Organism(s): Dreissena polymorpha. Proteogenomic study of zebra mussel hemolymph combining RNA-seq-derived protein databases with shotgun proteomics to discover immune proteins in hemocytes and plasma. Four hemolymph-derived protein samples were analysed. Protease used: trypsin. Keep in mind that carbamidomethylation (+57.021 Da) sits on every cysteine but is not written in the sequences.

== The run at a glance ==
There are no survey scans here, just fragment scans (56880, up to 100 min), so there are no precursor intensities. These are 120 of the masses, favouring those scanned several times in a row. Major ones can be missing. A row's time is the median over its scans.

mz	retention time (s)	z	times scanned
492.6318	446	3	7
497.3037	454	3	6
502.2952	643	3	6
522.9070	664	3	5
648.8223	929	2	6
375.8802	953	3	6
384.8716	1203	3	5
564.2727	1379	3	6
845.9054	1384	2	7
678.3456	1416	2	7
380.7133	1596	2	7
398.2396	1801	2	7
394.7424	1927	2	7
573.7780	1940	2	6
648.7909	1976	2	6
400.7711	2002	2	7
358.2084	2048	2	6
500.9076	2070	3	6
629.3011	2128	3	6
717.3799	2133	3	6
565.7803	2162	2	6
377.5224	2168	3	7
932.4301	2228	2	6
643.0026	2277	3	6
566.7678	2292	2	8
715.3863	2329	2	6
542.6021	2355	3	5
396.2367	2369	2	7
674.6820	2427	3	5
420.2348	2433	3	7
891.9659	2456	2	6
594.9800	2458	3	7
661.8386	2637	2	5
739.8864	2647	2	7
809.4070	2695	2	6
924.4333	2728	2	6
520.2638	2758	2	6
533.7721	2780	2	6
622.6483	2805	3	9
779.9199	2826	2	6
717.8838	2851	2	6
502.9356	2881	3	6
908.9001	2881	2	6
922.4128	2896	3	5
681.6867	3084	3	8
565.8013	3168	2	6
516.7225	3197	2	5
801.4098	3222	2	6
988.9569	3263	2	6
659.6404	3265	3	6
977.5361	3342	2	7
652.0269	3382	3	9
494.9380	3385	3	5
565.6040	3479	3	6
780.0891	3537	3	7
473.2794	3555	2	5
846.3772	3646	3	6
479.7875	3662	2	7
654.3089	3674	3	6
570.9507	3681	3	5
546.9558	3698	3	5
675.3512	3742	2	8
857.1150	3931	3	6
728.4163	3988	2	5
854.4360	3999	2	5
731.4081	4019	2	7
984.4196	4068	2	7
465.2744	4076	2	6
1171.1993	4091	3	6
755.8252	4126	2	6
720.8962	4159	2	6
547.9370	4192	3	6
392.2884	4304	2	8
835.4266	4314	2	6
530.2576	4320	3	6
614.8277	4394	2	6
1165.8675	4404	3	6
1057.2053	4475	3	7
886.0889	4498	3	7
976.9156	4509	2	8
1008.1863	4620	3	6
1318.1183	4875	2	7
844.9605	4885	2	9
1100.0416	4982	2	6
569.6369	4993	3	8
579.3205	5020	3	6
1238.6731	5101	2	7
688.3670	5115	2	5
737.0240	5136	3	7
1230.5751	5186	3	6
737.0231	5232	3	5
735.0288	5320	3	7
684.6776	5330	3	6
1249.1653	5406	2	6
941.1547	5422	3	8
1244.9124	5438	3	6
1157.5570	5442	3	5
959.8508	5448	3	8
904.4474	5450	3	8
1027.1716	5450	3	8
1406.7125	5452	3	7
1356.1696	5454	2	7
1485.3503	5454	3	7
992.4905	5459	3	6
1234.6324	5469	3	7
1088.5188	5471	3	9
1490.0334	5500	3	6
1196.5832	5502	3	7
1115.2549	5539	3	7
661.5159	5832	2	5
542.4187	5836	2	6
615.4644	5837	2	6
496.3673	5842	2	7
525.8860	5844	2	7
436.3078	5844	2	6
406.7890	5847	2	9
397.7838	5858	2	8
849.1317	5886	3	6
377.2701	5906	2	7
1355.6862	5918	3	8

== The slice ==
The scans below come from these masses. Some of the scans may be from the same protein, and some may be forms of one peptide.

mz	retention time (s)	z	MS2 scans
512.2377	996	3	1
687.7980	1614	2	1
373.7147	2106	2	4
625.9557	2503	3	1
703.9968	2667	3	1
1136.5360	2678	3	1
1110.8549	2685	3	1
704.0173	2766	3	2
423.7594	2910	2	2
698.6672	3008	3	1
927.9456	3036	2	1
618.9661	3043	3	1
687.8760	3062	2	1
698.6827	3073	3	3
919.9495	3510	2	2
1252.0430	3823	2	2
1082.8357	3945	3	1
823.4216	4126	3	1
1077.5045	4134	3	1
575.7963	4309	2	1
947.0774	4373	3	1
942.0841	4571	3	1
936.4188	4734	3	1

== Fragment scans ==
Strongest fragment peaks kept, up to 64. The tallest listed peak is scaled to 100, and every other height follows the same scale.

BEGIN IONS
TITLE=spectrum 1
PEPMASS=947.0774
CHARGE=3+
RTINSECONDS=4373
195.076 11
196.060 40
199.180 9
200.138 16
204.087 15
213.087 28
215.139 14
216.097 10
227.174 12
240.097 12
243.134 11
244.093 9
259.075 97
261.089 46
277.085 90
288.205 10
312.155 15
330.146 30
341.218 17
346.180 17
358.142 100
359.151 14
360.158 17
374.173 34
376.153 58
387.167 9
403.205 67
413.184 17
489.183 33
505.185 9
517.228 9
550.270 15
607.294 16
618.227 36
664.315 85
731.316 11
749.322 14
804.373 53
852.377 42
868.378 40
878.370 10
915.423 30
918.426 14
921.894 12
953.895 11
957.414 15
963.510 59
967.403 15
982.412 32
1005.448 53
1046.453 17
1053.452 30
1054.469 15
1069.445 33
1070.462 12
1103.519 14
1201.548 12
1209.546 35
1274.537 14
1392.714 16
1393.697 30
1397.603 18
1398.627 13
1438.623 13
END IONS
Ions assigned: 346.180 -> y(4); 403.205 -> y(5); 550.270 -> y(6); 607.294 -> y(7); 664.315 -> y(8); 868.378 -> y(10); 982.412 -> y(11); 1069.445 -> y(12); 953.895 -> y(20)(2+); 277.085 -> b(2); 376.153 -> b(3); 749.322 -> b(6); 804.373 -> y(10)-CH4SO; 1005.448 -> y(12)-CH4SO; 1209.546 -> y(14)-CH4SO; 1397.603 -> y(16)-CH4SO; 921.894 -> y(20)-CH4SO(2+); 213.087 -> b(2)-CH4SO; 259.075 -> b(2)-H2O; 312.155 -> b(3)-CH4SO; 358.142 -> b(3)-H2O; 489.183 -> b(4)-H2O; 618.227 -> b(5)-H2O; 915.423 -> b(8)-H2O; 199.180 -> int. LL-CO; 215.139 -> int. EL-CO; 227.174 -> int. LL; 243.134 -> int. EL; 261.089 -> int. ME; 360.158 -> int. VME; 374.173 -> int. MEL
Best match: EM(ox)VMELLASKDDGMGFSNGM(ox)GGFGGGGR
Est. probability: 80%
Runners-up: EM(ox)VMELLASKDDGM(ox)GFSNGMGGFGGGGR (10%)
Localization is not certain.

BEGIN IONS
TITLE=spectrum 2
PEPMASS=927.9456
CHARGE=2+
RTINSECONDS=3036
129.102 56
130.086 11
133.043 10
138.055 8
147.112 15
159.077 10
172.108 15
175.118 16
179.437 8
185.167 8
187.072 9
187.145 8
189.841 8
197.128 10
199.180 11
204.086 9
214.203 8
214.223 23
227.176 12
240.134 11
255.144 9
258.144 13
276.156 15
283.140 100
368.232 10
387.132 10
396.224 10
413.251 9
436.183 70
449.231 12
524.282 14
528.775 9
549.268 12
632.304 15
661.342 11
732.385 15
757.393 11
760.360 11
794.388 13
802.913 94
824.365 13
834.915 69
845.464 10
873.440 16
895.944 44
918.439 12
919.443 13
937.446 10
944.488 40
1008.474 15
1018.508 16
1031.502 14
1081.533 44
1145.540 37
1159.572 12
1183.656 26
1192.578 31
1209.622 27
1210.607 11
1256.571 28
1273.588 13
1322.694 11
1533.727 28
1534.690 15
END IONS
Ions assigned: 147.112 -> y(1); 276.156 -> y(2); 436.183 -> y(3); 549.268 -> y(4); 824.365 -> y(6); 937.446 -> y(7); 1008.474 -> y(8); 1145.540 -> y(9); 1273.588 -> y(10); 834.915 -> y(14)(2+); 187.072 -> b(2); 918.439 -> b(9); 1159.572 -> b(11); 129.102 -> y(1)-H2O; 130.086 -> y(1)-NH3; 258.144 -> y(2)-H2O; 632.304 -> y(5)-CH4SO; 760.360 -> y(6)-CH4SO; 944.488 -> y(8)-CH4SO; 1256.571 -> y(10)-NH3; 802.913 -> y(14)-CH4SO(2+); 159.077 -> a(2); 895.944 -> precursor-CH4SO(2+); 919.443 -> precursor-NH3(2+); 283.140 -> int. PGQ; 396.224 -> int. PGQI; 524.282 -> int. PGQIQ; 661.342 -> int. PGQIQH; 133.043 -> immonium C(cam)
Best match: GEPGQIQHAIQM(ox)ICEK
Est. probability: 99%

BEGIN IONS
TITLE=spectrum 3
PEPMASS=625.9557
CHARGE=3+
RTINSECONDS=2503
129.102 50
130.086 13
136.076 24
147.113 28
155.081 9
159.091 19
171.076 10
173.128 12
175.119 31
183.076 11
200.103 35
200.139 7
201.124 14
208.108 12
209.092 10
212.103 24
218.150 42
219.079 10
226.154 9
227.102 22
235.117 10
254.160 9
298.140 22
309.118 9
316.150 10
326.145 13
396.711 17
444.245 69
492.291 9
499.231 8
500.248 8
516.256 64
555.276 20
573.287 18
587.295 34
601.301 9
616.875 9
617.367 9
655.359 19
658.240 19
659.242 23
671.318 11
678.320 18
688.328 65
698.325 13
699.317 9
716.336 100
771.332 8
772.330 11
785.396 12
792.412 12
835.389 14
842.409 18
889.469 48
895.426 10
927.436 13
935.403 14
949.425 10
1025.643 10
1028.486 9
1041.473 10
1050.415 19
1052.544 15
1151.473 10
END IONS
Ions assigned: 147.113 -> y(1); 218.150 -> y(2); 444.245 -> y(4); 573.287 -> y(5); 835.389 -> y(7); 949.425 -> y(8); 254.160 -> b(2); 516.256 -> b(4); 587.295 -> b(5); 716.336 -> b(6); 927.436 -> b(8); 1041.473 -> b(9); 129.102 -> y(1)-H2O; 130.086 -> y(1)-NH3; 200.139 -> y(2)-H2O; 201.124 -> y(2)-NH3; 555.276 -> y(5)-H2O; 499.231 -> b(4)-NH3; 698.325 -> b(6)-H2O; 209.092 -> int. EP-H2O; 212.103 -> int. PN; 227.102 -> int. EP; 298.140 -> int. AEP; 326.145 -> int. PNN
Best match: RPFDAEPNNFDEPEAK
Est. probability: 99%

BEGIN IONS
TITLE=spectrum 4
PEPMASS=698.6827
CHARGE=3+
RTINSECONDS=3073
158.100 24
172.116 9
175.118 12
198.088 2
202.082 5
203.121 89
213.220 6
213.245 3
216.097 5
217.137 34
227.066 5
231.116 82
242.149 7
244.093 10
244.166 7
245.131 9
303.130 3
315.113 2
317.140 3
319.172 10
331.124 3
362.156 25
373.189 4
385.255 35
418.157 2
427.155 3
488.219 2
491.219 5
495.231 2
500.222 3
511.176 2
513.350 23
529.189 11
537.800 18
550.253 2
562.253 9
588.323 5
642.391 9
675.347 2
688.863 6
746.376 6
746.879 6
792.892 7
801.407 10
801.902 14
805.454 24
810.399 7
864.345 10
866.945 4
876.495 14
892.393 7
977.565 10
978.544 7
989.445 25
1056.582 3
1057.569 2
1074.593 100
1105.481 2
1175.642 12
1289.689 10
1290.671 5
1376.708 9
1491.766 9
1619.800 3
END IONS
Ions assigned: 175.118 -> y(1); 385.255 -> y(3); 513.350 -> y(4); 642.391 -> y(5); 805.454 -> y(6); 876.495 -> y(7); 1074.593 -> y(9); 537.800 -> y(9)(2+); 1175.642 -> y(10); 588.323 -> y(10)(2+); 1289.689 -> y(11); 1376.708 -> y(12); 688.863 -> y(12)(2+); 746.376 -> y(13)(2+); 1619.800 -> y(14); 810.399 -> y(14)(2+); 866.945 -> y(15)(2+); 231.116 -> b(2); 362.156 -> b(3); 1056.582 -> y(9)-H2O; 1057.569 -> y(9)-NH3; 801.407 -> y(14)-H2O(2+); 203.121 -> a(2); 198.088 -> int. NT-H2O; 202.082 -> int. SN; 216.097 -> int. NT; 217.137 -> int. MI-CO; 242.149 -> int. IQ; 244.093 -> int. QD; 245.131 -> int. MI; 303.130 -> int. SNT; 331.124 -> int. QDS; 373.189 -> int. MIQ; 418.157 -> int. DSNT; 488.219 -> int. MIQD; 562.253 -> int. PTAYE; 746.879 -> y(13)(2+) iso1; 801.902 -> y(14)-H2O(2+) iso1
Best match: MVMIQDSNTPTAYEKPLR
Est. probability: 99%

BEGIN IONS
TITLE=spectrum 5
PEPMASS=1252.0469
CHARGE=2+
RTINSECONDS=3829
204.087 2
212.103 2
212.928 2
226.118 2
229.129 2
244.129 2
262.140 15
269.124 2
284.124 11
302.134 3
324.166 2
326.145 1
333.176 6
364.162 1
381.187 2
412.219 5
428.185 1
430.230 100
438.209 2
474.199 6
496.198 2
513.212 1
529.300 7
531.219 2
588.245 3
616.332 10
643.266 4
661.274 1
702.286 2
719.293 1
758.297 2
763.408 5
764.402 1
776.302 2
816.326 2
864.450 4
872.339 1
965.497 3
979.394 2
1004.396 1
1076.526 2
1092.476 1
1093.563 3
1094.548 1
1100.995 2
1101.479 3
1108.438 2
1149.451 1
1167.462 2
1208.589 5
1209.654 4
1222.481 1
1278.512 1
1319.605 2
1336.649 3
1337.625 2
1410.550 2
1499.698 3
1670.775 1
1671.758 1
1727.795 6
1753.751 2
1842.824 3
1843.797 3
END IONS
Ions assigned: 262.140 -> y(2); 333.176 -> y(3); 430.230 -> y(4); 529.300 -> y(5); 616.332 -> y(6); 763.408 -> y(7); 864.450 -> y(8); 965.497 -> y(9); 1093.563 -> y(10); 1208.589 -> y(11); 1336.649 -> y(12); 1499.698 -> y(13); 1670.775 -> y(15); 1727.795 -> y(16); 1842.824 -> y(17); 1100.995 -> y(21)(2+); 661.274 -> b(8); 776.302 -> b(9); 1004.396 -> b(12); 1167.462 -> b(13); 1410.550 -> b(15); 244.129 -> y(2)-H2O; 412.219 -> y(4)-H2O; 1076.526 -> y(10)-NH3; 1319.605 -> y(12)-NH3; 1092.476 -> y(21)-NH3(2+); 496.198 -> b(7)-H2O; 643.266 -> b(8)-H2O; 758.297 -> b(9)-H2O; 872.339 -> b(11)-H2O; 1149.451 -> b(13)-H2O; 212.103 -> int. GGP; 269.124 -> int. GGPG; 284.124 -> int. PAD; 474.199 -> int. PGGFD; 531.219 -> int. PGGFDG
Best match: GMGGPGGFDGGNYQDQTTFSVPADK
Est. probability: 99%

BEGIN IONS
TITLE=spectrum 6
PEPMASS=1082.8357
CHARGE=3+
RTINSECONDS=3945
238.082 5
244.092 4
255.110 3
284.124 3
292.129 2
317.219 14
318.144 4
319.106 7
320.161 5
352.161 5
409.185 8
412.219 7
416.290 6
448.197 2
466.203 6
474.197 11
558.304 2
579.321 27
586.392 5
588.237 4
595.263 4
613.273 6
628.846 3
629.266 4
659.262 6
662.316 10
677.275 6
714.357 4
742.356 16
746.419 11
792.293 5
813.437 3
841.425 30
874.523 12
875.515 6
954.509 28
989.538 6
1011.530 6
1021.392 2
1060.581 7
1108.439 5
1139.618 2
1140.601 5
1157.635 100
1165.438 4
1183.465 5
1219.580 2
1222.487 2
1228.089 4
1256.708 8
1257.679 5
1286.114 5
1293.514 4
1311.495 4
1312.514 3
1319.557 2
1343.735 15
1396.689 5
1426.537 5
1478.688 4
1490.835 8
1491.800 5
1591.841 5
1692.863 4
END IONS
Ions assigned: 317.219 -> y(3); 416.290 -> y(4); 586.392 -> y(6); 746.419 -> y(7); 874.523 -> y(8); 989.538 -> y(9); 1060.581 -> y(10); 1157.635 -> y(11); 579.321 -> y(11)(2+); 1256.708 -> y(12); 628.846 -> y(12)(2+); 1343.735 -> y(13); 1591.841 -> y(15); 1228.089 -> y(23)(2+); 319.106 -> b(4); 677.275 -> b(8); 792.293 -> b(9); 1183.465 -> b(13); 1311.495 -> b(14); 1426.537 -> b(15); 1139.618 -> y(11)-H2O; 1140.601 -> y(11)-NH3; 1219.580 -> y(23)-NH3(2+); 255.110 -> b(4)-CH4SO; 352.161 -> b(5)-CH4SO; 409.185 -> b(6)-CH4SO; 466.203 -> b(7)-CH4SO; 613.273 -> b(8)-CH4SO; 659.262 -> b(8)-H2O; 1165.438 -> b(13)-H2O; 1293.514 -> b(14)-H2O; 244.092 -> int. QD; 284.124 -> int. PAD; 292.129 -> int. YQ; 412.219 -> int. PADK; 474.197 -> int. PGGFD
Best match: GM(ox)GGPGGFDGGNYQDQTTFSVPADKCGLVIGK
Est. probability: 99%

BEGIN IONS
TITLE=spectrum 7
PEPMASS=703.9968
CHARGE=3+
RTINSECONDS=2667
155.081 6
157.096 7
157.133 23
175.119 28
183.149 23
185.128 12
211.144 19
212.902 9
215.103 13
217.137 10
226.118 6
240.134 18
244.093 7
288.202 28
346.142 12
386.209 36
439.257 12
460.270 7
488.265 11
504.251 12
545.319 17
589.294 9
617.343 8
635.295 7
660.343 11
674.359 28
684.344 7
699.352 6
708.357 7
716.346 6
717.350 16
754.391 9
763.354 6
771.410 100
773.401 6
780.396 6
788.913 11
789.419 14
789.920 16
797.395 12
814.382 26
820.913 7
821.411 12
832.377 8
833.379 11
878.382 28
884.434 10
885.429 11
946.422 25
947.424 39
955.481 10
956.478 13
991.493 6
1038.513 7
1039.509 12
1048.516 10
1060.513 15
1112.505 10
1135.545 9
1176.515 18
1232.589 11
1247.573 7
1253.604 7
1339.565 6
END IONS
Ions assigned: 175.119 -> y(1); 504.251 -> y(4); 617.343 -> y(5); 674.359 -> y(6); 771.410 -> y(7); 386.209 -> y(7)(2+); 991.493 -> y(9); 1048.516 -> y(10); 1135.545 -> y(11); 1232.589 -> y(12); 488.265 -> b(4); 635.295 -> b(5); 763.354 -> b(6); 878.382 -> b(7); 1176.515 -> b(11); 1339.565 -> b(12); 754.391 -> y(7)-NH3; 699.352 -> b(6)-CH4SO; 814.382 -> b(7)-CH4SO; 1112.505 -> b(11)-CH4SO
Best match: RSPFM(ox)QDPSGGYPGLNQSR
Est. probability: 99%

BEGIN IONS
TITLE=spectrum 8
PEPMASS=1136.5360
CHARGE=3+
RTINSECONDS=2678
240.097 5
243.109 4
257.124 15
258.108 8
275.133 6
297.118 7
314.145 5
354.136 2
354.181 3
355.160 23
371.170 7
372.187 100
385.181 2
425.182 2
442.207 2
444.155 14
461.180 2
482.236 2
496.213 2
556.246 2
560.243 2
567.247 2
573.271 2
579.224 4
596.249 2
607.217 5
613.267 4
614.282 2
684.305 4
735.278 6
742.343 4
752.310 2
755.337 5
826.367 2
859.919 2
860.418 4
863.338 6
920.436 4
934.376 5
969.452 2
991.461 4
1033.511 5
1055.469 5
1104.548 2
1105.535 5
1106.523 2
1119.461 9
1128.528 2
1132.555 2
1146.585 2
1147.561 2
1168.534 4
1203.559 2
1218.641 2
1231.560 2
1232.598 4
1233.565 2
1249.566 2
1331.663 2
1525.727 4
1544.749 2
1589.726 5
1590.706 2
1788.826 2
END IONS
Ions assigned: 275.133 -> y(2); 372.187 -> y(3); 614.282 -> y(6); 742.343 -> y(7); 1055.469 -> y(11); 257.124 -> b(2); 314.145 -> b(3); 461.180 -> b(4); 752.310 -> b(6); 1249.566 -> b(11); 258.108 -> y(2)-NH3; 355.160 -> y(3)-NH3; 482.236 -> y(4)-H2O; 240.097 -> b(2)-NH3; 297.118 -> b(3)-NH3; 444.155 -> b(4)-NH3; 560.243 -> b(5)-CH4SO; 607.217 -> b(5)-NH3; 735.278 -> b(6)-NH3; 863.338 -> b(7)-NH3; 934.376 -> b(8)-NH3; 1119.461 -> b(10)-NH3; 1231.560 -> b(11)-H2O; 969.452 -> b(17)-NH3(2+); 1168.534 -> b(21)-NH3(2+); 1203.559 -> b(22)-H2O(2+); 243.109 -> int. GGQ; 385.181 -> int. QQQ
Best match: QQGM(ox)YQQANAILAQHQQQQAAAGGQQGGQPQQ
Est. probability: 90%

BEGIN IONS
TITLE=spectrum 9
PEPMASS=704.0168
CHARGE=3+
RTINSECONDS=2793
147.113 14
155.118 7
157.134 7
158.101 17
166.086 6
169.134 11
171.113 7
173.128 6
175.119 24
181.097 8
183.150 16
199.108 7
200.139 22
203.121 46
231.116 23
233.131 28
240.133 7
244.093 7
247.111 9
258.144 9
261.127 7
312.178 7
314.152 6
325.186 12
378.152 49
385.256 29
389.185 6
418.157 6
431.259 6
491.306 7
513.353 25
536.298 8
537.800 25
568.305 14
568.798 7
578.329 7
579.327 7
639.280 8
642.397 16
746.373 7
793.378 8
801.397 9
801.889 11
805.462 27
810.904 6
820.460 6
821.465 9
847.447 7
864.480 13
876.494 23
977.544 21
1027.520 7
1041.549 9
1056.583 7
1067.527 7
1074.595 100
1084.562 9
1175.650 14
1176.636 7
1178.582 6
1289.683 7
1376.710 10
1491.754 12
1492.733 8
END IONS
Compared with scan 4, this peptide measures about 16.00 Da heavier. The peaks in common include scan 4's y(6), y(7), y(9), y(9)(2+), y(10), y(11), y(12) and y(13)(2+). Moved by the same mass: scan 4's b(3) to 378.152.
Ions assigned: 175.119 -> y(1); 385.256 -> y(3); 513.353 -> y(4); 642.397 -> y(5); 805.462 -> y(6); 876.494 -> y(7); 977.544 -> y(8); 1074.595 -> y(9); 537.800 -> y(9)(2+); 1175.650 -> y(10); 1289.683 -> y(11); 1376.710 -> y(12); 1491.754 -> y(13); 746.373 -> y(13)(2+); 231.116 -> b(2); 378.152 -> b(3); 1056.583 -> y(9)-H2O; 579.327 -> y(10)-H2O(2+); 801.397 -> y(14)-H2O(2+); 801.889 -> y(14)-NH3(2+); 314.152 -> b(3)-CH4SO; 203.121 -> a(2); 171.113 -> int. TP-CO; 181.097 -> int. TP-H2O; 199.108 -> int. TP; 233.131 -> int. M(ox)I-CO; 240.133 -> int. EK-H2O; 244.093 -> int. QD; 247.111 -> int. VM(ox); 258.144 -> int. EK; 261.127 -> int. M(ox)I; 389.185 -> int. M(ox)IQ; 418.157 -> int. DSNT
Best match: MVM(ox)IQDSNTPTAYEKPLR
Est. probability: 70%
Runners-up: M(ox)VMIQDSNTPTAYEKPLR (25%)
Localization is not certain.

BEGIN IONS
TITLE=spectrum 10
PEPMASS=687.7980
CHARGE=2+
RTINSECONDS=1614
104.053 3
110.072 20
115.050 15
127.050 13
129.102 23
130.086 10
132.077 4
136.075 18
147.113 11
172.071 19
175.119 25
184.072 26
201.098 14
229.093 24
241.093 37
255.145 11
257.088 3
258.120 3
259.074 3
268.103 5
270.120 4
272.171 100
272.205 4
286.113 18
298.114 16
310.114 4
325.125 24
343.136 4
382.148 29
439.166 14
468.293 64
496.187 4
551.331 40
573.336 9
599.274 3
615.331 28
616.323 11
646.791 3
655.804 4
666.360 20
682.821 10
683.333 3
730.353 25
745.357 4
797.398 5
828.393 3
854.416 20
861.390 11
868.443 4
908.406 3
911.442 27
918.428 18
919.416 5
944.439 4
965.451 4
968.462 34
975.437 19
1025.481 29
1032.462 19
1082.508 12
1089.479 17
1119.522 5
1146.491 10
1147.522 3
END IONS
Ions assigned: 175.119 -> y(1); 272.171 -> y(2); 468.293 -> y(4); 615.331 -> y(5); 730.353 -> y(6); 861.390 -> y(7); 975.437 -> y(9); 1032.462 -> y(10); 1089.479 -> y(11); 1146.491 -> y(12); 115.050 -> b(2); 172.071 -> b(3); 229.093 -> b(4); 286.113 -> b(5); 343.136 -> b(6); 255.145 -> y(2)-NH3; 551.331 -> y(5)-CH4SO; 666.360 -> y(6)-CH4SO; 797.398 -> y(7)-CH4SO; 854.416 -> y(8)-CH4SO; 911.442 -> y(9)-CH4SO; 968.462 -> y(10)-CH4SO; 1025.481 -> y(11)-CH4SO; 1082.508 -> y(12)-CH4SO; 268.103 -> b(5)-H2O; 325.125 -> b(6)-H2O; 382.148 -> b(7)-H2O; 439.166 -> b(8)-H2O; 496.187 -> b(9)-H2O; 201.098 -> a(4); 258.120 -> a(5); 104.053 -> immonium M
Best match: GGGGGGGGGMDM(ox)PVPR
Est. probability: 99%

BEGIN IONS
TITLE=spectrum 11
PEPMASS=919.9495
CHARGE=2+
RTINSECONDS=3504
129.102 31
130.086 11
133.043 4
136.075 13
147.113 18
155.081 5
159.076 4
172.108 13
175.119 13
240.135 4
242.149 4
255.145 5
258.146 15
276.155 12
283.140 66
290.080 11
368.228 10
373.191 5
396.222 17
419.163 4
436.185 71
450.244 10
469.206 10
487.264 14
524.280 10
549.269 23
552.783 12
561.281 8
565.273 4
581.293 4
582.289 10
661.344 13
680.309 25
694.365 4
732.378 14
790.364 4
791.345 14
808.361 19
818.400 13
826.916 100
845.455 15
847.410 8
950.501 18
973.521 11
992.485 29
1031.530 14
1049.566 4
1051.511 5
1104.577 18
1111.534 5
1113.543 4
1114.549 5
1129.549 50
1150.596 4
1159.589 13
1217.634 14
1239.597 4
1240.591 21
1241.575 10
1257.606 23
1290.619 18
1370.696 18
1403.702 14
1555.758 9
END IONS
Compared with scan 2, this peptide measures about 15.99 Da lighter. Recurring here: that scan's b(11), y(1), y(2), y(3) and y(4). Shifted by that mass, divided by the ion's charge: that scan's y(6) to 808.361, y(8) to 992.485, y(9) to 1129.549, y(10) to 1257.606, y(14)(2+) to 826.916.
Ions assigned: 147.113 -> y(1); 276.155 -> y(2); 436.185 -> y(3); 549.269 -> y(4); 680.309 -> y(5); 808.361 -> y(6); 992.485 -> y(8); 1129.549 -> y(9); 565.273 -> y(9)(2+); 1257.606 -> y(10); 1370.696 -> y(11); 1555.758 -> y(13); 826.916 -> y(14)(2+); 469.206 -> b(5); 582.289 -> b(6); 847.410 -> b(8); 1031.530 -> b(10); 1159.589 -> b(11); 1290.619 -> b(12); 1403.702 -> b(13); 129.102 -> y(1)-H2O; 130.086 -> y(1)-NH3; 258.146 -> y(2)-H2O; 419.163 -> y(3)-NH3; 790.364 -> y(6)-H2O; 791.345 -> y(6)-NH3; 1111.534 -> y(9)-H2O; 1239.597 -> y(10)-H2O; 1240.591 -> y(10)-NH3; 818.400 -> y(14)-NH3(2+); 159.076 -> a(2); 155.081 -> int. PG; 242.149 -> int. QI; 283.140 -> int. PGQ; 290.080 -> int. CE; 373.191 -> int. IQM; 396.222 -> int. PGQI; 450.244 -> int. IQHA; 524.280 -> int. PGQIQ; 661.344 -> int. PGQIQH; 133.043 -> immonium C(cam)
Best match: GEPGQIQHAIQMICEK
Est. probability: 99%

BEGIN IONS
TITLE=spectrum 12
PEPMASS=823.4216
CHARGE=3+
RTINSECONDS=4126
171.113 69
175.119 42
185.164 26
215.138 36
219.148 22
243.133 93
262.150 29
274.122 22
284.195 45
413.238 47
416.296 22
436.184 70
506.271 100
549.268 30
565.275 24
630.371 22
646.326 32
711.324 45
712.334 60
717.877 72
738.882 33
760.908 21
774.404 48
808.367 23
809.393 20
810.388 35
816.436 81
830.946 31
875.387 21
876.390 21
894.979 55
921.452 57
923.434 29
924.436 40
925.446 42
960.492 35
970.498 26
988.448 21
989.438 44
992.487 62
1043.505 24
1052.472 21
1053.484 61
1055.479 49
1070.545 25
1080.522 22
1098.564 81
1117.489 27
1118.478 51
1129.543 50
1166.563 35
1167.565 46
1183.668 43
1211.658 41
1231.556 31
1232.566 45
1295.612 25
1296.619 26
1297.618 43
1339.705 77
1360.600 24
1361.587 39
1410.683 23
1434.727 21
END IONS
Against scan 11, this peptide measures about 629.36 Da heavier. The peaks in common include scan 11's y(3), y(4), y(6), y(8), y(9) and y(9)(2+). Moved by the same mass: that scan's b(5) to 1098.564 (b(10) here), b(6) to 1211.658 (b(11) here).
Ions assigned: 436.184 -> y(3); 549.268 -> y(4); 808.367 -> y(6); 921.452 -> y(7); 992.487 -> y(8); 1129.543 -> y(9); 565.275 -> y(9)(2+); 630.371 -> b(5); 816.436 -> b(7); 970.498 -> b(9); 1098.564 -> b(10); 1211.658 -> b(11); 1339.705 -> b(12); 738.882 -> b(13)(2+); 774.404 -> b(14)(2+); 830.946 -> b(15)(2+); 894.979 -> b(16)(2+); 960.492 -> b(17)(2+); 219.148 -> a(2)
Best match: VFNIRGEPGQIQHAIQMICEK
Est. probability: 99%

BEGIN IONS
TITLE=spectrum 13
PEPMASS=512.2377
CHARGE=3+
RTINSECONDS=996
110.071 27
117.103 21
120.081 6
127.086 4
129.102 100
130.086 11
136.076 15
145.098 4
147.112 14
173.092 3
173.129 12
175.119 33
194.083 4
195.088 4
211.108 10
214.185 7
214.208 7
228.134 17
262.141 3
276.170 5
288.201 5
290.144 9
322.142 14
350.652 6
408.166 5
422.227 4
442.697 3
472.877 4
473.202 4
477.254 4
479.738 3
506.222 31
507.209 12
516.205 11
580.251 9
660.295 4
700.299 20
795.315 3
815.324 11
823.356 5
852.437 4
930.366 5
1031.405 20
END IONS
Ions assigned: 175.119 -> y(1); 290.144 -> y(2); 506.222 -> y(4); 322.142 -> y(5)(2+); 700.299 -> y(6); 350.652 -> y(6)(2+); 815.324 -> y(7); 408.166 -> y(7)(2+); 930.366 -> y(8); 1031.405 -> y(9); 516.205 -> y(9)(2+); 580.251 -> y(10)(2+); 228.134 -> b(2); 211.108 -> b(2)-NH3; 195.088 -> int. GH; 276.170 -> int. FK; 110.071 -> immonium H; 120.081 -> immonium F
Best match: VQFKTDDGHSEDR with an M+1 precursor
Est. probability: 99%

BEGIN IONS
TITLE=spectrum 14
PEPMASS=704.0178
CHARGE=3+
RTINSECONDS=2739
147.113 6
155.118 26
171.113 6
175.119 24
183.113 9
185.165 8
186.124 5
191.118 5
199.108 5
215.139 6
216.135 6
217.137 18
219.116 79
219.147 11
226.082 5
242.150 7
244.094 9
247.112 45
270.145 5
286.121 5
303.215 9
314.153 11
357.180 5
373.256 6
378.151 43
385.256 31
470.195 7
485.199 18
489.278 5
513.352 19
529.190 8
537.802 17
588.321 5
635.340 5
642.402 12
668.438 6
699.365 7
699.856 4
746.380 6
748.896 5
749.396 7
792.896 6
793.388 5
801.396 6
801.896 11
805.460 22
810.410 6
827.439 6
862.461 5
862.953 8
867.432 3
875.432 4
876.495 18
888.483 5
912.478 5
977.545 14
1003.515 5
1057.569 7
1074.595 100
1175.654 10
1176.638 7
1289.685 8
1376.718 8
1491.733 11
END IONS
Relative to scan 4, the neutral mass is about 16.01 Da heavier. Shared peaks include that scan's y(9), y(9)(2+), y(10), y(10)(2+), y(11), y(12), y(13)(2+) and y(14)(2+). Moved by the same mass: that scan's b(3) to 378.151.
Ions assigned: 175.119 -> y(1); 385.256 -> y(3); 513.352 -> y(4); 642.402 -> y(5); 805.460 -> y(6); 876.495 -> y(7); 977.545 -> y(8); 489.278 -> y(8)(2+); 1074.595 -> y(9); 537.802 -> y(9)(2+); 1175.654 -> y(10); 588.321 -> y(10)(2+); 1289.685 -> y(11); 1376.718 -> y(12); 1491.733 -> y(13); 746.380 -> y(13)(2+); 810.410 -> y(14)(2+); 247.112 -> b(2); 378.151 -> b(3); 1057.569 -> y(9)-NH3; 801.396 -> y(14)-H2O(2+); 801.896 -> y(14)-NH3(2+); 183.113 -> b(2)-CH4SO; 314.153 -> b(3)-CH4SO; 219.116 -> a(2); 171.113 -> int. TP-CO; 199.108 -> int. TP; 242.150 -> int. IQ; 244.094 -> int. QD; 270.145 -> int. PTA; 357.180 -> int. IQD
Best match: M(ox)VMIQDSNTPTAYEKPLR
Est. probability: 98%

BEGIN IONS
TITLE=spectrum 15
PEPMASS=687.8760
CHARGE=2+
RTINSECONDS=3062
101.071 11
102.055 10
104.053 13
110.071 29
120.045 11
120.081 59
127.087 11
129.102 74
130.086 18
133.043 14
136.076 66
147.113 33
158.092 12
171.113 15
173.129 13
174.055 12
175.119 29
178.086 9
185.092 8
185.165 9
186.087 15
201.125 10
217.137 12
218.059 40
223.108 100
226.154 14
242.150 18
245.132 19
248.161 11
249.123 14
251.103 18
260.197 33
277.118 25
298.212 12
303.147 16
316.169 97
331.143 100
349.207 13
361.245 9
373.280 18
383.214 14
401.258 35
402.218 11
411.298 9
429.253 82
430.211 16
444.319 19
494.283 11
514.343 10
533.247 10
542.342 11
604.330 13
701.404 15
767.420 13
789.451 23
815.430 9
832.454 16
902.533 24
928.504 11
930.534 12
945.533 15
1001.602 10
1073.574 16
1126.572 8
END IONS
Ions assigned: 147.113 -> y(1); 260.197 -> y(2); 361.245 -> y(3); 604.330 -> y(6); 832.454 -> y(8); 945.533 -> y(9); 218.059 -> b(2); 331.143 -> b(3); 430.211 -> b(4); 129.102 -> y(1)-H2O; 130.086 -> y(1)-NH3; 815.430 -> y(8)-NH3; 928.504 -> y(9)-NH3; 133.043 -> a(1); 303.147 -> a(3); 402.218 -> a(4); 102.055 -> immonium E
Best match: CGLVIGK(carb)GGETIK
Est. probability: 90%

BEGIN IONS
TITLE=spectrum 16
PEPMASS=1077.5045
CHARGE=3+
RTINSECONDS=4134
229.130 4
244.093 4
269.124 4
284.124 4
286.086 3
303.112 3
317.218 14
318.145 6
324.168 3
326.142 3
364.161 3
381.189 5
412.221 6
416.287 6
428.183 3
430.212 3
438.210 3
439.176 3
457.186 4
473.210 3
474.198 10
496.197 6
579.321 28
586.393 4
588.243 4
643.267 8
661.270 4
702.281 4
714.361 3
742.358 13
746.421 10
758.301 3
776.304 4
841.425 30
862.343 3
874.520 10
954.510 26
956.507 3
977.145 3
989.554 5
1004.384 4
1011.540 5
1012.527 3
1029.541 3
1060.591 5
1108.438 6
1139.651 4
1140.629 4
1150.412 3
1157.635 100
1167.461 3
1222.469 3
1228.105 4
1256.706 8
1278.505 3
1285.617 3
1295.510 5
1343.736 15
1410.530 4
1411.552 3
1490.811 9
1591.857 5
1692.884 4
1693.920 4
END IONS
Relative to scan 6, this peptide measures about 15.99 Da lighter. The peaks in common include that scan's y(9), y(10), y(11), y(11)(2+), y(12), y(13), y(15) and y(23)(2+). Shifted by that mass: scan 6's b(4) to 303.112, b(8) to 661.270, b(9) to 776.304, b(13) to 1167.461, b(14) to 1295.510.
Ions assigned: 317.218 -> y(3); 416.287 -> y(4); 586.393 -> y(6); 746.421 -> y(7); 874.520 -> y(8); 989.554 -> y(9); 1060.591 -> y(10); 1157.635 -> y(11); 579.321 -> y(11)(2+); 1256.706 -> y(12); 1343.736 -> y(13); 1490.811 -> y(14); 1591.857 -> y(15); 1692.884 -> y(16); 1228.105 -> y(23)(2+); 1285.617 -> y(24)(2+); 303.112 -> b(4); 457.186 -> b(6); 661.270 -> b(8); 776.304 -> b(9); 1004.384 -> b(12); 1167.461 -> b(13); 1295.510 -> b(14); 1410.530 -> b(15); 439.176 -> b(6)-H2O; 496.197 -> b(7)-H2O; 643.267 -> b(8)-H2O; 758.301 -> b(9)-H2O; 1150.412 -> b(13)-NH3; 244.093 -> int. QD; 269.124 -> int. GGPG; 284.124 -> int. PAD; 412.221 -> int. PADK; 430.212 -> int. CGLV; 474.198 -> int. PGGFD
Best match: GMGGPGGFDGGNYQDQTTFSVPADKCGLVIGK
Est. probability: 99%

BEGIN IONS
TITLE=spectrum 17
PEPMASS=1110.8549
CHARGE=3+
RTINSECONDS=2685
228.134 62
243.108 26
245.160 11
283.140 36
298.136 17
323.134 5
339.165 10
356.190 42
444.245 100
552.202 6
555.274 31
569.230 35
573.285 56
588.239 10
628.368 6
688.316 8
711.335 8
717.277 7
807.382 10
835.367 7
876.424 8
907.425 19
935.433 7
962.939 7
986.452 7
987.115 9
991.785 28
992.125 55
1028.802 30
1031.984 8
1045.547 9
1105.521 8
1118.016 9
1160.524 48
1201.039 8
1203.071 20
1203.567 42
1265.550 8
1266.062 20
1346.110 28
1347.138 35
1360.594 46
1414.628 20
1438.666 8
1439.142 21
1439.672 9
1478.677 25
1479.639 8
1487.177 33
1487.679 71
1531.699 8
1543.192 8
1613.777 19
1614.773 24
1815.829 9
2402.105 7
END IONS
Ions assigned: 444.245 -> y(4); 573.285 -> y(5); 688.316 -> y(6); 835.367 -> y(7); 1160.524 -> y(10); 1360.594 -> y(12); 1118.016 -> y(20)(2+); 1203.071 -> y(22)(2+); 1346.110 -> y(26)(2+); 1438.666 -> y(28)(2+); 1487.177 -> y(29)(2+); 991.785 -> y(29)(3+); 228.134 -> b(2); 356.190 -> b(3); 555.274 -> y(5)-H2O; 1478.677 -> y(29)-NH3(2+); 339.165 -> b(3)-NH3; 243.108 -> int. NQ; 283.140 -> int. QPG; 298.136 -> int. AEP; 588.239 -> int. PNNFD; 717.277 -> int. PNNFDE; 992.125 -> y(29)(3+) iso1; 1203.567 -> y(22)(2+) iso1; 1487.679 -> y(29)(2+) iso1
Best match: INQPGQGGGDGISSGKRPFDAEPNNFDEPEAK with an M+2 precursor
Est. probability: 75%
Runners-up: INQPGQ(deam)GGGDGISSGKRPFDAEPNNFDEPEAK with an M+1 precursor (15%)
Either deamidation, or the instrument picked a heavier isotope.

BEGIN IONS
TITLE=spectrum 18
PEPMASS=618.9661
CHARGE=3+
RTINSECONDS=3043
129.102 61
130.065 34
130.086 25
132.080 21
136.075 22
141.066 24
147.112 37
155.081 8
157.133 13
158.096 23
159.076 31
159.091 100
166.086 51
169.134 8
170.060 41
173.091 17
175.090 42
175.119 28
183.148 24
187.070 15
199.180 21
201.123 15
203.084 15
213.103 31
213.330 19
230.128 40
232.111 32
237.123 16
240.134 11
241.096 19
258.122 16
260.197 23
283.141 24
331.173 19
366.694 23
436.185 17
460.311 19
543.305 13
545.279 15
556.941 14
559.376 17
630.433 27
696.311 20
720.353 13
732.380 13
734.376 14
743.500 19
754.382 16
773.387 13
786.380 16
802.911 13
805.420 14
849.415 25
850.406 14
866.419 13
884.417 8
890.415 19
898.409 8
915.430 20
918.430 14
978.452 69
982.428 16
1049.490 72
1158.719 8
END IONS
Same neutral mass as scan 2, in a different charge state and at about the same time. The peaks in common include that scan's b(2), b(9), y(1) and y(3).
Ions assigned: 147.112 -> y(1); 436.185 -> y(3); 696.311 -> y(5); 786.380 -> y(13)(2+); 556.941 -> y(14)(3+); 187.070 -> b(2); 918.430 -> b(9); 129.102 -> y(1)-H2O; 130.086 -> y(1)-NH3; 130.065 -> y(2)-NH3(2+); 754.382 -> y(13)-CH4SO(2+); 890.415 -> y(15)-H2O(2+); 159.076 -> a(2)
Best match: GEPGQIQHAIQM(ox)ICEK
Est. probability: 90%

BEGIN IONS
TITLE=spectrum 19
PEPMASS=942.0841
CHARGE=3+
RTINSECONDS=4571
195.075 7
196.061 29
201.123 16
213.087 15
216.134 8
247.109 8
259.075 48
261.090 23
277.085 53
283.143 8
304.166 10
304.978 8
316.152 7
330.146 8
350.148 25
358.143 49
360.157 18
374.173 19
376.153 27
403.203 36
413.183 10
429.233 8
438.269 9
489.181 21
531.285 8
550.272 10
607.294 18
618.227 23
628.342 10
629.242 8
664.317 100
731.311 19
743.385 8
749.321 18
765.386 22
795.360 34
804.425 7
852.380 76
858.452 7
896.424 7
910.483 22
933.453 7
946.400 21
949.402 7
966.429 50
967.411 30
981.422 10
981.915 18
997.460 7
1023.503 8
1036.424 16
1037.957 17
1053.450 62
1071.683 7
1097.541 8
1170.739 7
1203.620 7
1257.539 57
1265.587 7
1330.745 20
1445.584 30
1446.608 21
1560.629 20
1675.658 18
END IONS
Ions assigned: 403.203 -> y(5); 550.272 -> y(6); 607.294 -> y(7); 664.317 -> y(8); 795.360 -> y(9); 852.380 -> y(10); 966.429 -> y(11); 1053.450 -> y(12); 1257.539 -> y(14); 1445.584 -> y(16); 1560.629 -> y(17); 1675.658 -> y(18); 981.422 -> y(21)(2+); 1037.957 -> y(22)(2+); 277.085 -> b(2); 376.153 -> b(3); 749.321 -> b(6); 933.453 -> b(8); 949.402 -> y(11)-NH3; 1036.424 -> y(12)-NH3; 213.087 -> b(2)-CH4SO; 259.075 -> b(2)-H2O; 358.143 -> b(3)-H2O; 489.181 -> b(4)-H2O; 618.227 -> b(5)-H2O; 731.311 -> b(6)-H2O; 216.134 -> int. SK; 247.109 -> int. M(ox)V; 261.090 -> int. ME; 360.157 -> int. VME; 374.173 -> int. MEL; 981.915 -> y(21)(2+) iso1
Best match: EM(ox)VMELLASKDDGMGFSNGMGGFGGGGR with an M+1 precursor
Est. probability: 99%

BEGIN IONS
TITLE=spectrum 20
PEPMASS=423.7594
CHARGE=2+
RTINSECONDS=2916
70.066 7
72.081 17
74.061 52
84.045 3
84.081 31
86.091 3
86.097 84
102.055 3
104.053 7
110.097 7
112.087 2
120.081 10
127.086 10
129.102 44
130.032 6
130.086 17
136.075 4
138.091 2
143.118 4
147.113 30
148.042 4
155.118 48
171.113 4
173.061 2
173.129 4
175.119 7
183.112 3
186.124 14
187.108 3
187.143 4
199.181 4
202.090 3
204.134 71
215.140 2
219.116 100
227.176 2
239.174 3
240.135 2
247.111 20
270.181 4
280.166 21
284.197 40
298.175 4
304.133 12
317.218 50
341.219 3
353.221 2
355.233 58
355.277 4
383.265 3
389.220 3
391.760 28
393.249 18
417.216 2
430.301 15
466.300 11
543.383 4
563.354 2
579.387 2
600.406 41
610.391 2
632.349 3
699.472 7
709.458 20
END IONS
Ions assigned: 147.113 -> y(1); 204.134 -> y(2); 317.218 -> y(3); 430.301 -> y(4); 543.383 -> y(5); 600.406 -> y(6); 699.472 -> y(7); 247.111 -> b(2); 304.133 -> b(3); 417.216 -> b(4); 129.102 -> y(1)-H2O; 130.086 -> y(1)-NH3; 186.124 -> y(2)-H2O; 187.108 -> y(2)-NH3; 183.112 -> b(2)-CH4SO; 240.135 -> b(3)-CH4SO; 353.221 -> b(4)-CH4SO; 466.300 -> b(5)-CH4SO; 579.387 -> b(6)-CH4SO; 219.116 -> a(2); 389.220 -> a(4); 391.760 -> precursor-CH4SO(2+); 143.118 -> int. GL-CO; 171.113 -> int. GL; 199.181 -> int. LI-CO; 227.176 -> int. LI; 270.181 -> int. VGL; 284.197 -> int. GLI; 383.265 -> int. VGLI; 72.081 -> immonium V; 84.081 -> immonium K-NH3; 86.097 -> immonium L/I; 104.053 -> immonium M
Best match: M(ox)VGLIIGK
Est. probability: 99%

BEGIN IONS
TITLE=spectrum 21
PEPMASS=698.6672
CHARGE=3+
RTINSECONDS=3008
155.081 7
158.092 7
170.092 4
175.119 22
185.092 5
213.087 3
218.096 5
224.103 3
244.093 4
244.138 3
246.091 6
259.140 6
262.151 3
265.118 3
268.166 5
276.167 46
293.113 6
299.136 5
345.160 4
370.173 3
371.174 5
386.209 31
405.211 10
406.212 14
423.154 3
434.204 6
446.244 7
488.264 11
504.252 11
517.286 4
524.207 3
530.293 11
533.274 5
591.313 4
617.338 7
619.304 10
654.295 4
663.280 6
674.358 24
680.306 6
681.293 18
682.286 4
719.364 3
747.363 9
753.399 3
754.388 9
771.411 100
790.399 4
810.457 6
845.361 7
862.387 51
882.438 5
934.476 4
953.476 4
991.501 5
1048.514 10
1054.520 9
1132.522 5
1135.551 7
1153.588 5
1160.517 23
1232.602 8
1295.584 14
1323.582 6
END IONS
Against scan 7, this peptide measures about 15.99 Da lighter. Shared peaks include that scan's y(5), y(6), y(7), y(7)(2+), y(9), y(10), y(11) and y(12). Shifted by that mass: that scan's b(5) to 619.304, b(6) to 747.363, b(7) to 862.387, b(11) to 1160.517, b(12) to 1323.582.
Ions assigned: 175.119 -> y(1); 262.151 -> y(2); 504.252 -> y(4); 617.338 -> y(5); 674.358 -> y(6); 771.411 -> y(7); 386.209 -> y(7)(2+); 934.476 -> y(8); 991.501 -> y(9); 1048.514 -> y(10); 1135.551 -> y(11); 1232.602 -> y(12); 244.138 -> b(2); 488.264 -> b(4); 619.304 -> b(5); 747.363 -> b(6); 862.387 -> b(7); 1160.517 -> b(11); 1323.582 -> b(12); 158.092 -> y(1)-NH3; 753.399 -> y(7)-H2O; 754.388 -> y(7)-NH3; 845.361 -> b(7)-NH3; 719.364 -> a(6); 1132.522 -> a(11); 1295.584 -> a(12); 155.081 -> int. PG; 185.092 -> int. SP; 213.087 -> int. DP; 244.093 -> int. QD; 268.166 -> int. PGL; 299.136 -> int. PSGG
Best match: RSPFMQDPSGGYPGLNQSR
Est. probability: 99%

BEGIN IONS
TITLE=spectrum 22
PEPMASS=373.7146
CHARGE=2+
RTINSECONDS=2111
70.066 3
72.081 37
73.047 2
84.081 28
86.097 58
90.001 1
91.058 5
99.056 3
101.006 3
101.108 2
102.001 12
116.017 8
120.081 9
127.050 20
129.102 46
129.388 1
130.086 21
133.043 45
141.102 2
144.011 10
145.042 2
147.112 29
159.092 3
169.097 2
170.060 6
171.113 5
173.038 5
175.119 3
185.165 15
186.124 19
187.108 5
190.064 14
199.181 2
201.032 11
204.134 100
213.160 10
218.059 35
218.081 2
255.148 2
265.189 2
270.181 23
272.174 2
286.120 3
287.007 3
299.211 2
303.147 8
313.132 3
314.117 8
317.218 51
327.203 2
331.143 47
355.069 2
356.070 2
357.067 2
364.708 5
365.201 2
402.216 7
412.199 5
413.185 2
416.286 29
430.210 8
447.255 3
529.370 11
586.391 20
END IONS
Compared with scan 16, the neutral mass is about 2484.08 Da lighter. Recurring here: scan 16's y(3), y(4) and y(6).
Ions assigned: 147.112 -> y(1); 204.134 -> y(2); 317.218 -> y(3); 416.286 -> y(4); 529.370 -> y(5); 265.189 -> y(5)(2+); 586.391 -> y(6); 218.059 -> b(2); 331.143 -> b(3); 430.210 -> b(4); 129.102 -> y(1)-H2O; 130.086 -> y(1)-NH3; 186.124 -> y(2)-H2O; 187.108 -> y(2)-NH3; 313.132 -> b(3)-H2O; 412.199 -> b(4)-H2O; 133.043 -> a(1); 190.064 -> a(2); 303.147 -> a(3); 402.216 -> a(4); 364.708 -> precursor-H2O(2+); 365.201 -> precursor-NH3(2+); 171.113 -> int. GL; 185.165 -> int. LV-CO; 213.160 -> int. LV; 270.181 -> int. GLV; 72.081 -> immonium V; 84.081 -> immonium K-NH3; 86.097 -> immonium L/I; 101.108 -> immonium K
Best match: CGLVIGK
Est. probability: 99%

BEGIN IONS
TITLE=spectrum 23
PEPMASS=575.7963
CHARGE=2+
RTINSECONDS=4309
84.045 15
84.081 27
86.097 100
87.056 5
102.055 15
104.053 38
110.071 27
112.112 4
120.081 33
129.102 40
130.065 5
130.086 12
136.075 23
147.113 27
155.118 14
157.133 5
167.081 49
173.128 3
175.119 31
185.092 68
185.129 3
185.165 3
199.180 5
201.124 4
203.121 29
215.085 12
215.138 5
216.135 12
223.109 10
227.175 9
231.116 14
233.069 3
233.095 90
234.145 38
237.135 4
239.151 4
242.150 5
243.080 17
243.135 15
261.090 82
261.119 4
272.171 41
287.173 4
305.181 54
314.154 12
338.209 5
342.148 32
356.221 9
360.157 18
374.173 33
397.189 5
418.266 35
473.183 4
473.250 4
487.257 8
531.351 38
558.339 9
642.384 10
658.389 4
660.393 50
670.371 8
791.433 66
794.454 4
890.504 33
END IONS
Ions assigned: 147.113 -> y(1); 234.145 -> y(2); 305.181 -> y(3); 418.266 -> y(4); 531.351 -> y(5); 660.393 -> y(6); 791.433 -> y(7); 890.504 -> y(8); 261.090 -> b(2); 360.157 -> b(3); 129.102 -> y(1)-H2O; 130.086 -> y(1)-NH3; 216.135 -> y(2)-H2O; 287.173 -> y(3)-H2O; 642.384 -> y(6)-H2O; 243.080 -> b(2)-H2O; 342.148 -> b(3)-H2O; 102.055 -> a(1); 233.095 -> a(2); 157.133 -> int. LA-CO; 185.129 -> int. LA; 199.180 -> int. LL-CO; 203.121 -> int. MV-CO; 215.138 -> int. EL-CO; 227.175 -> int. LL; 231.116 -> int. MV; 243.135 -> int. EL; 338.209 -> int. ELL-H2O; 356.221 -> int. ELL; 374.173 -> int. MEL; 487.257 -> int. MELL; 84.045 -> immonium E-H2O; 84.081 -> immonium K-NH3; 86.097 -> immonium L/I; 104.053 -> immonium M
Best match: EMVMELLASK
Est. probability: 99%

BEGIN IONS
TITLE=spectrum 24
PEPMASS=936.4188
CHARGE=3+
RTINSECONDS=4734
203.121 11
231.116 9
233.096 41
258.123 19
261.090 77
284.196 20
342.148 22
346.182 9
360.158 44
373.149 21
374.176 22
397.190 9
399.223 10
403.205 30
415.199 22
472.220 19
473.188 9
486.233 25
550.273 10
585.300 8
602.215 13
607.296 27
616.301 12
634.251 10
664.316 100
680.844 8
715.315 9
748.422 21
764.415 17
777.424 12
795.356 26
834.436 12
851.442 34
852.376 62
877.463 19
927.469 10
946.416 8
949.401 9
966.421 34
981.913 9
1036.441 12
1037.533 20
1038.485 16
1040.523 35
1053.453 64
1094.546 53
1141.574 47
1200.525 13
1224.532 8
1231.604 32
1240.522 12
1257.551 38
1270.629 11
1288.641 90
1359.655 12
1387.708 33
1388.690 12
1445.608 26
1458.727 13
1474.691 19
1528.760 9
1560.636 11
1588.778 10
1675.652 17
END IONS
Ions assigned: 346.182 -> y(4); 403.205 -> y(5); 550.273 -> y(6); 607.296 -> y(7); 664.316 -> y(8); 795.356 -> y(9); 852.376 -> y(10); 966.421 -> y(11); 1053.453 -> y(12); 1200.525 -> y(13); 1257.551 -> y(14); 1445.608 -> y(16); 1560.636 -> y(17); 1675.652 -> y(18); 1224.532 -> y(25)(2+); 261.090 -> b(2); 360.158 -> b(3); 949.401 -> y(11)-NH3; 1036.441 -> y(12)-NH3; 1240.522 -> y(14)-NH3; 342.148 -> b(3)-H2O; 473.188 -> b(4)-H2O; 715.315 -> b(6)-H2O; 233.096 -> a(2); 203.121 -> int. MV-CO; 231.116 -> int. MV; 374.176 -> int. MEL
Best match: EMVMELLASKDDGMGFSNGMGGFGGGGR
Est. probability: 90%

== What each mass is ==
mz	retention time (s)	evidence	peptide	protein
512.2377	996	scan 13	VQFKTDDGHSEDR with an M+1 precursor	K Homology domain-containing protein (A0A9D4FE32)
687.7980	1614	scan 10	GGGGGGGGGMDM(ox)PVPR	K Homology domain-containing protein (A0A9D4FE32)
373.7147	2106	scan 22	CGLVIGK	K Homology domain-containing protein (A0A9D4FE32)
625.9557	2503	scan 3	RPFDAEPNNFDEPEAK	K Homology domain-containing protein (A0A9D4FE32)
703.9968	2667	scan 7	RSPFM(ox)QDPSGGYPGLNQSR	K Homology domain-containing protein (A0A9D4FE32)
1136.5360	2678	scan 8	QQGM(ox)YQQANAILAQHQQQQAAAGGQQGGQPQQ	K Homology domain-containing protein (A0A9D4FE32)
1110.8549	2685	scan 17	INQPGQGGGDGISSGKRPFDAEPNNFDEPEAK with an M+2 precursor (uncertain)	K Homology domain-containing protein (A0A9D4FE32)
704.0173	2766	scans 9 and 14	M(ox)VMIQDSNTPTAYEKPLR	K Homology domain-containing protein (A0A9D4FE32)
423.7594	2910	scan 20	M(ox)VGLIIGK	K Homology domain-containing protein (A0A9D4FE32)
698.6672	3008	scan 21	RSPFMQDPSGGYPGLNQSR	K Homology domain-containing protein (A0A9D4FE32)
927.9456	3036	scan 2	GEPGQIQHAIQM(ox)ICEK	K Homology domain-containing protein (A0A9D4FE32)
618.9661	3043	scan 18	GEPGQIQHAIQM(ox)ICEK	K Homology domain-containing protein (A0A9D4FE32)
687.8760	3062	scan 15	CGLVIGK(carb)GGETIK	K Homology domain-containing protein (A0A9D4FE32)
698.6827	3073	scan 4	MVMIQDSNTPTAYEKPLR	K Homology domain-containing protein (A0A9D4FE32)
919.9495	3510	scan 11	GEPGQIQHAIQMICEK	K Homology domain-containing protein (A0A9D4FE32)
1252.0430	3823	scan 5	GMGGPGGFDGGNYQDQTTFSVPADK	K Homology domain-containing protein (A0A9D4FE32)
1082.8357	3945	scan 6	GM(ox)GGPGGFDGGNYQDQTTFSVPADKCGLVIGK	K Homology domain-containing protein (A0A9D4FE32)
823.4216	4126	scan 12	VFNIRGEPGQIQHAIQMICEK	K Homology domain-containing protein (A0A9D4FE32)
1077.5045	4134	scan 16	GMGGPGGFDGGNYQDQTTFSVPADKCGLVIGK	K Homology domain-containing protein (A0A9D4FE32)
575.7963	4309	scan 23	EMVMELLASK	K Homology domain-containing protein (A0A9D4FE32)
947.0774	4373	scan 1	EM(ox)VMELLASKDDGMGFSNGM(ox)GGFGGGGR (site uncertain)	K Homology domain-containing protein (A0A9D4FE32)
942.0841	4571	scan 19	EM(ox)VMELLASKDDGMGFSNGMGGFGGGGR with an M+1 precursor	K Homology domain-containing protein (A0A9D4FE32)
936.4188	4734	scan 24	EMVMELLASKDDGMGFSNGMGGFGGGGR	K Homology domain-containing protein (A0A9D4FE32)

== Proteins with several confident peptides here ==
- Scans 1, 2, 3, 4, 5, 6, 7, 8, 9, 10, 11, 12, 13, 14, 15, 16, 17, 18, 19, 20, 21, 22, 23 and 24: 16 peptides of K Homology domain-containing protein (DPMN_150610, A0A9D4FE32). These scans cover residues 21-71, 123-130, 228-245, 258-301, 326-338, 400-437, 461-481 and 638-669 of its 669 residues.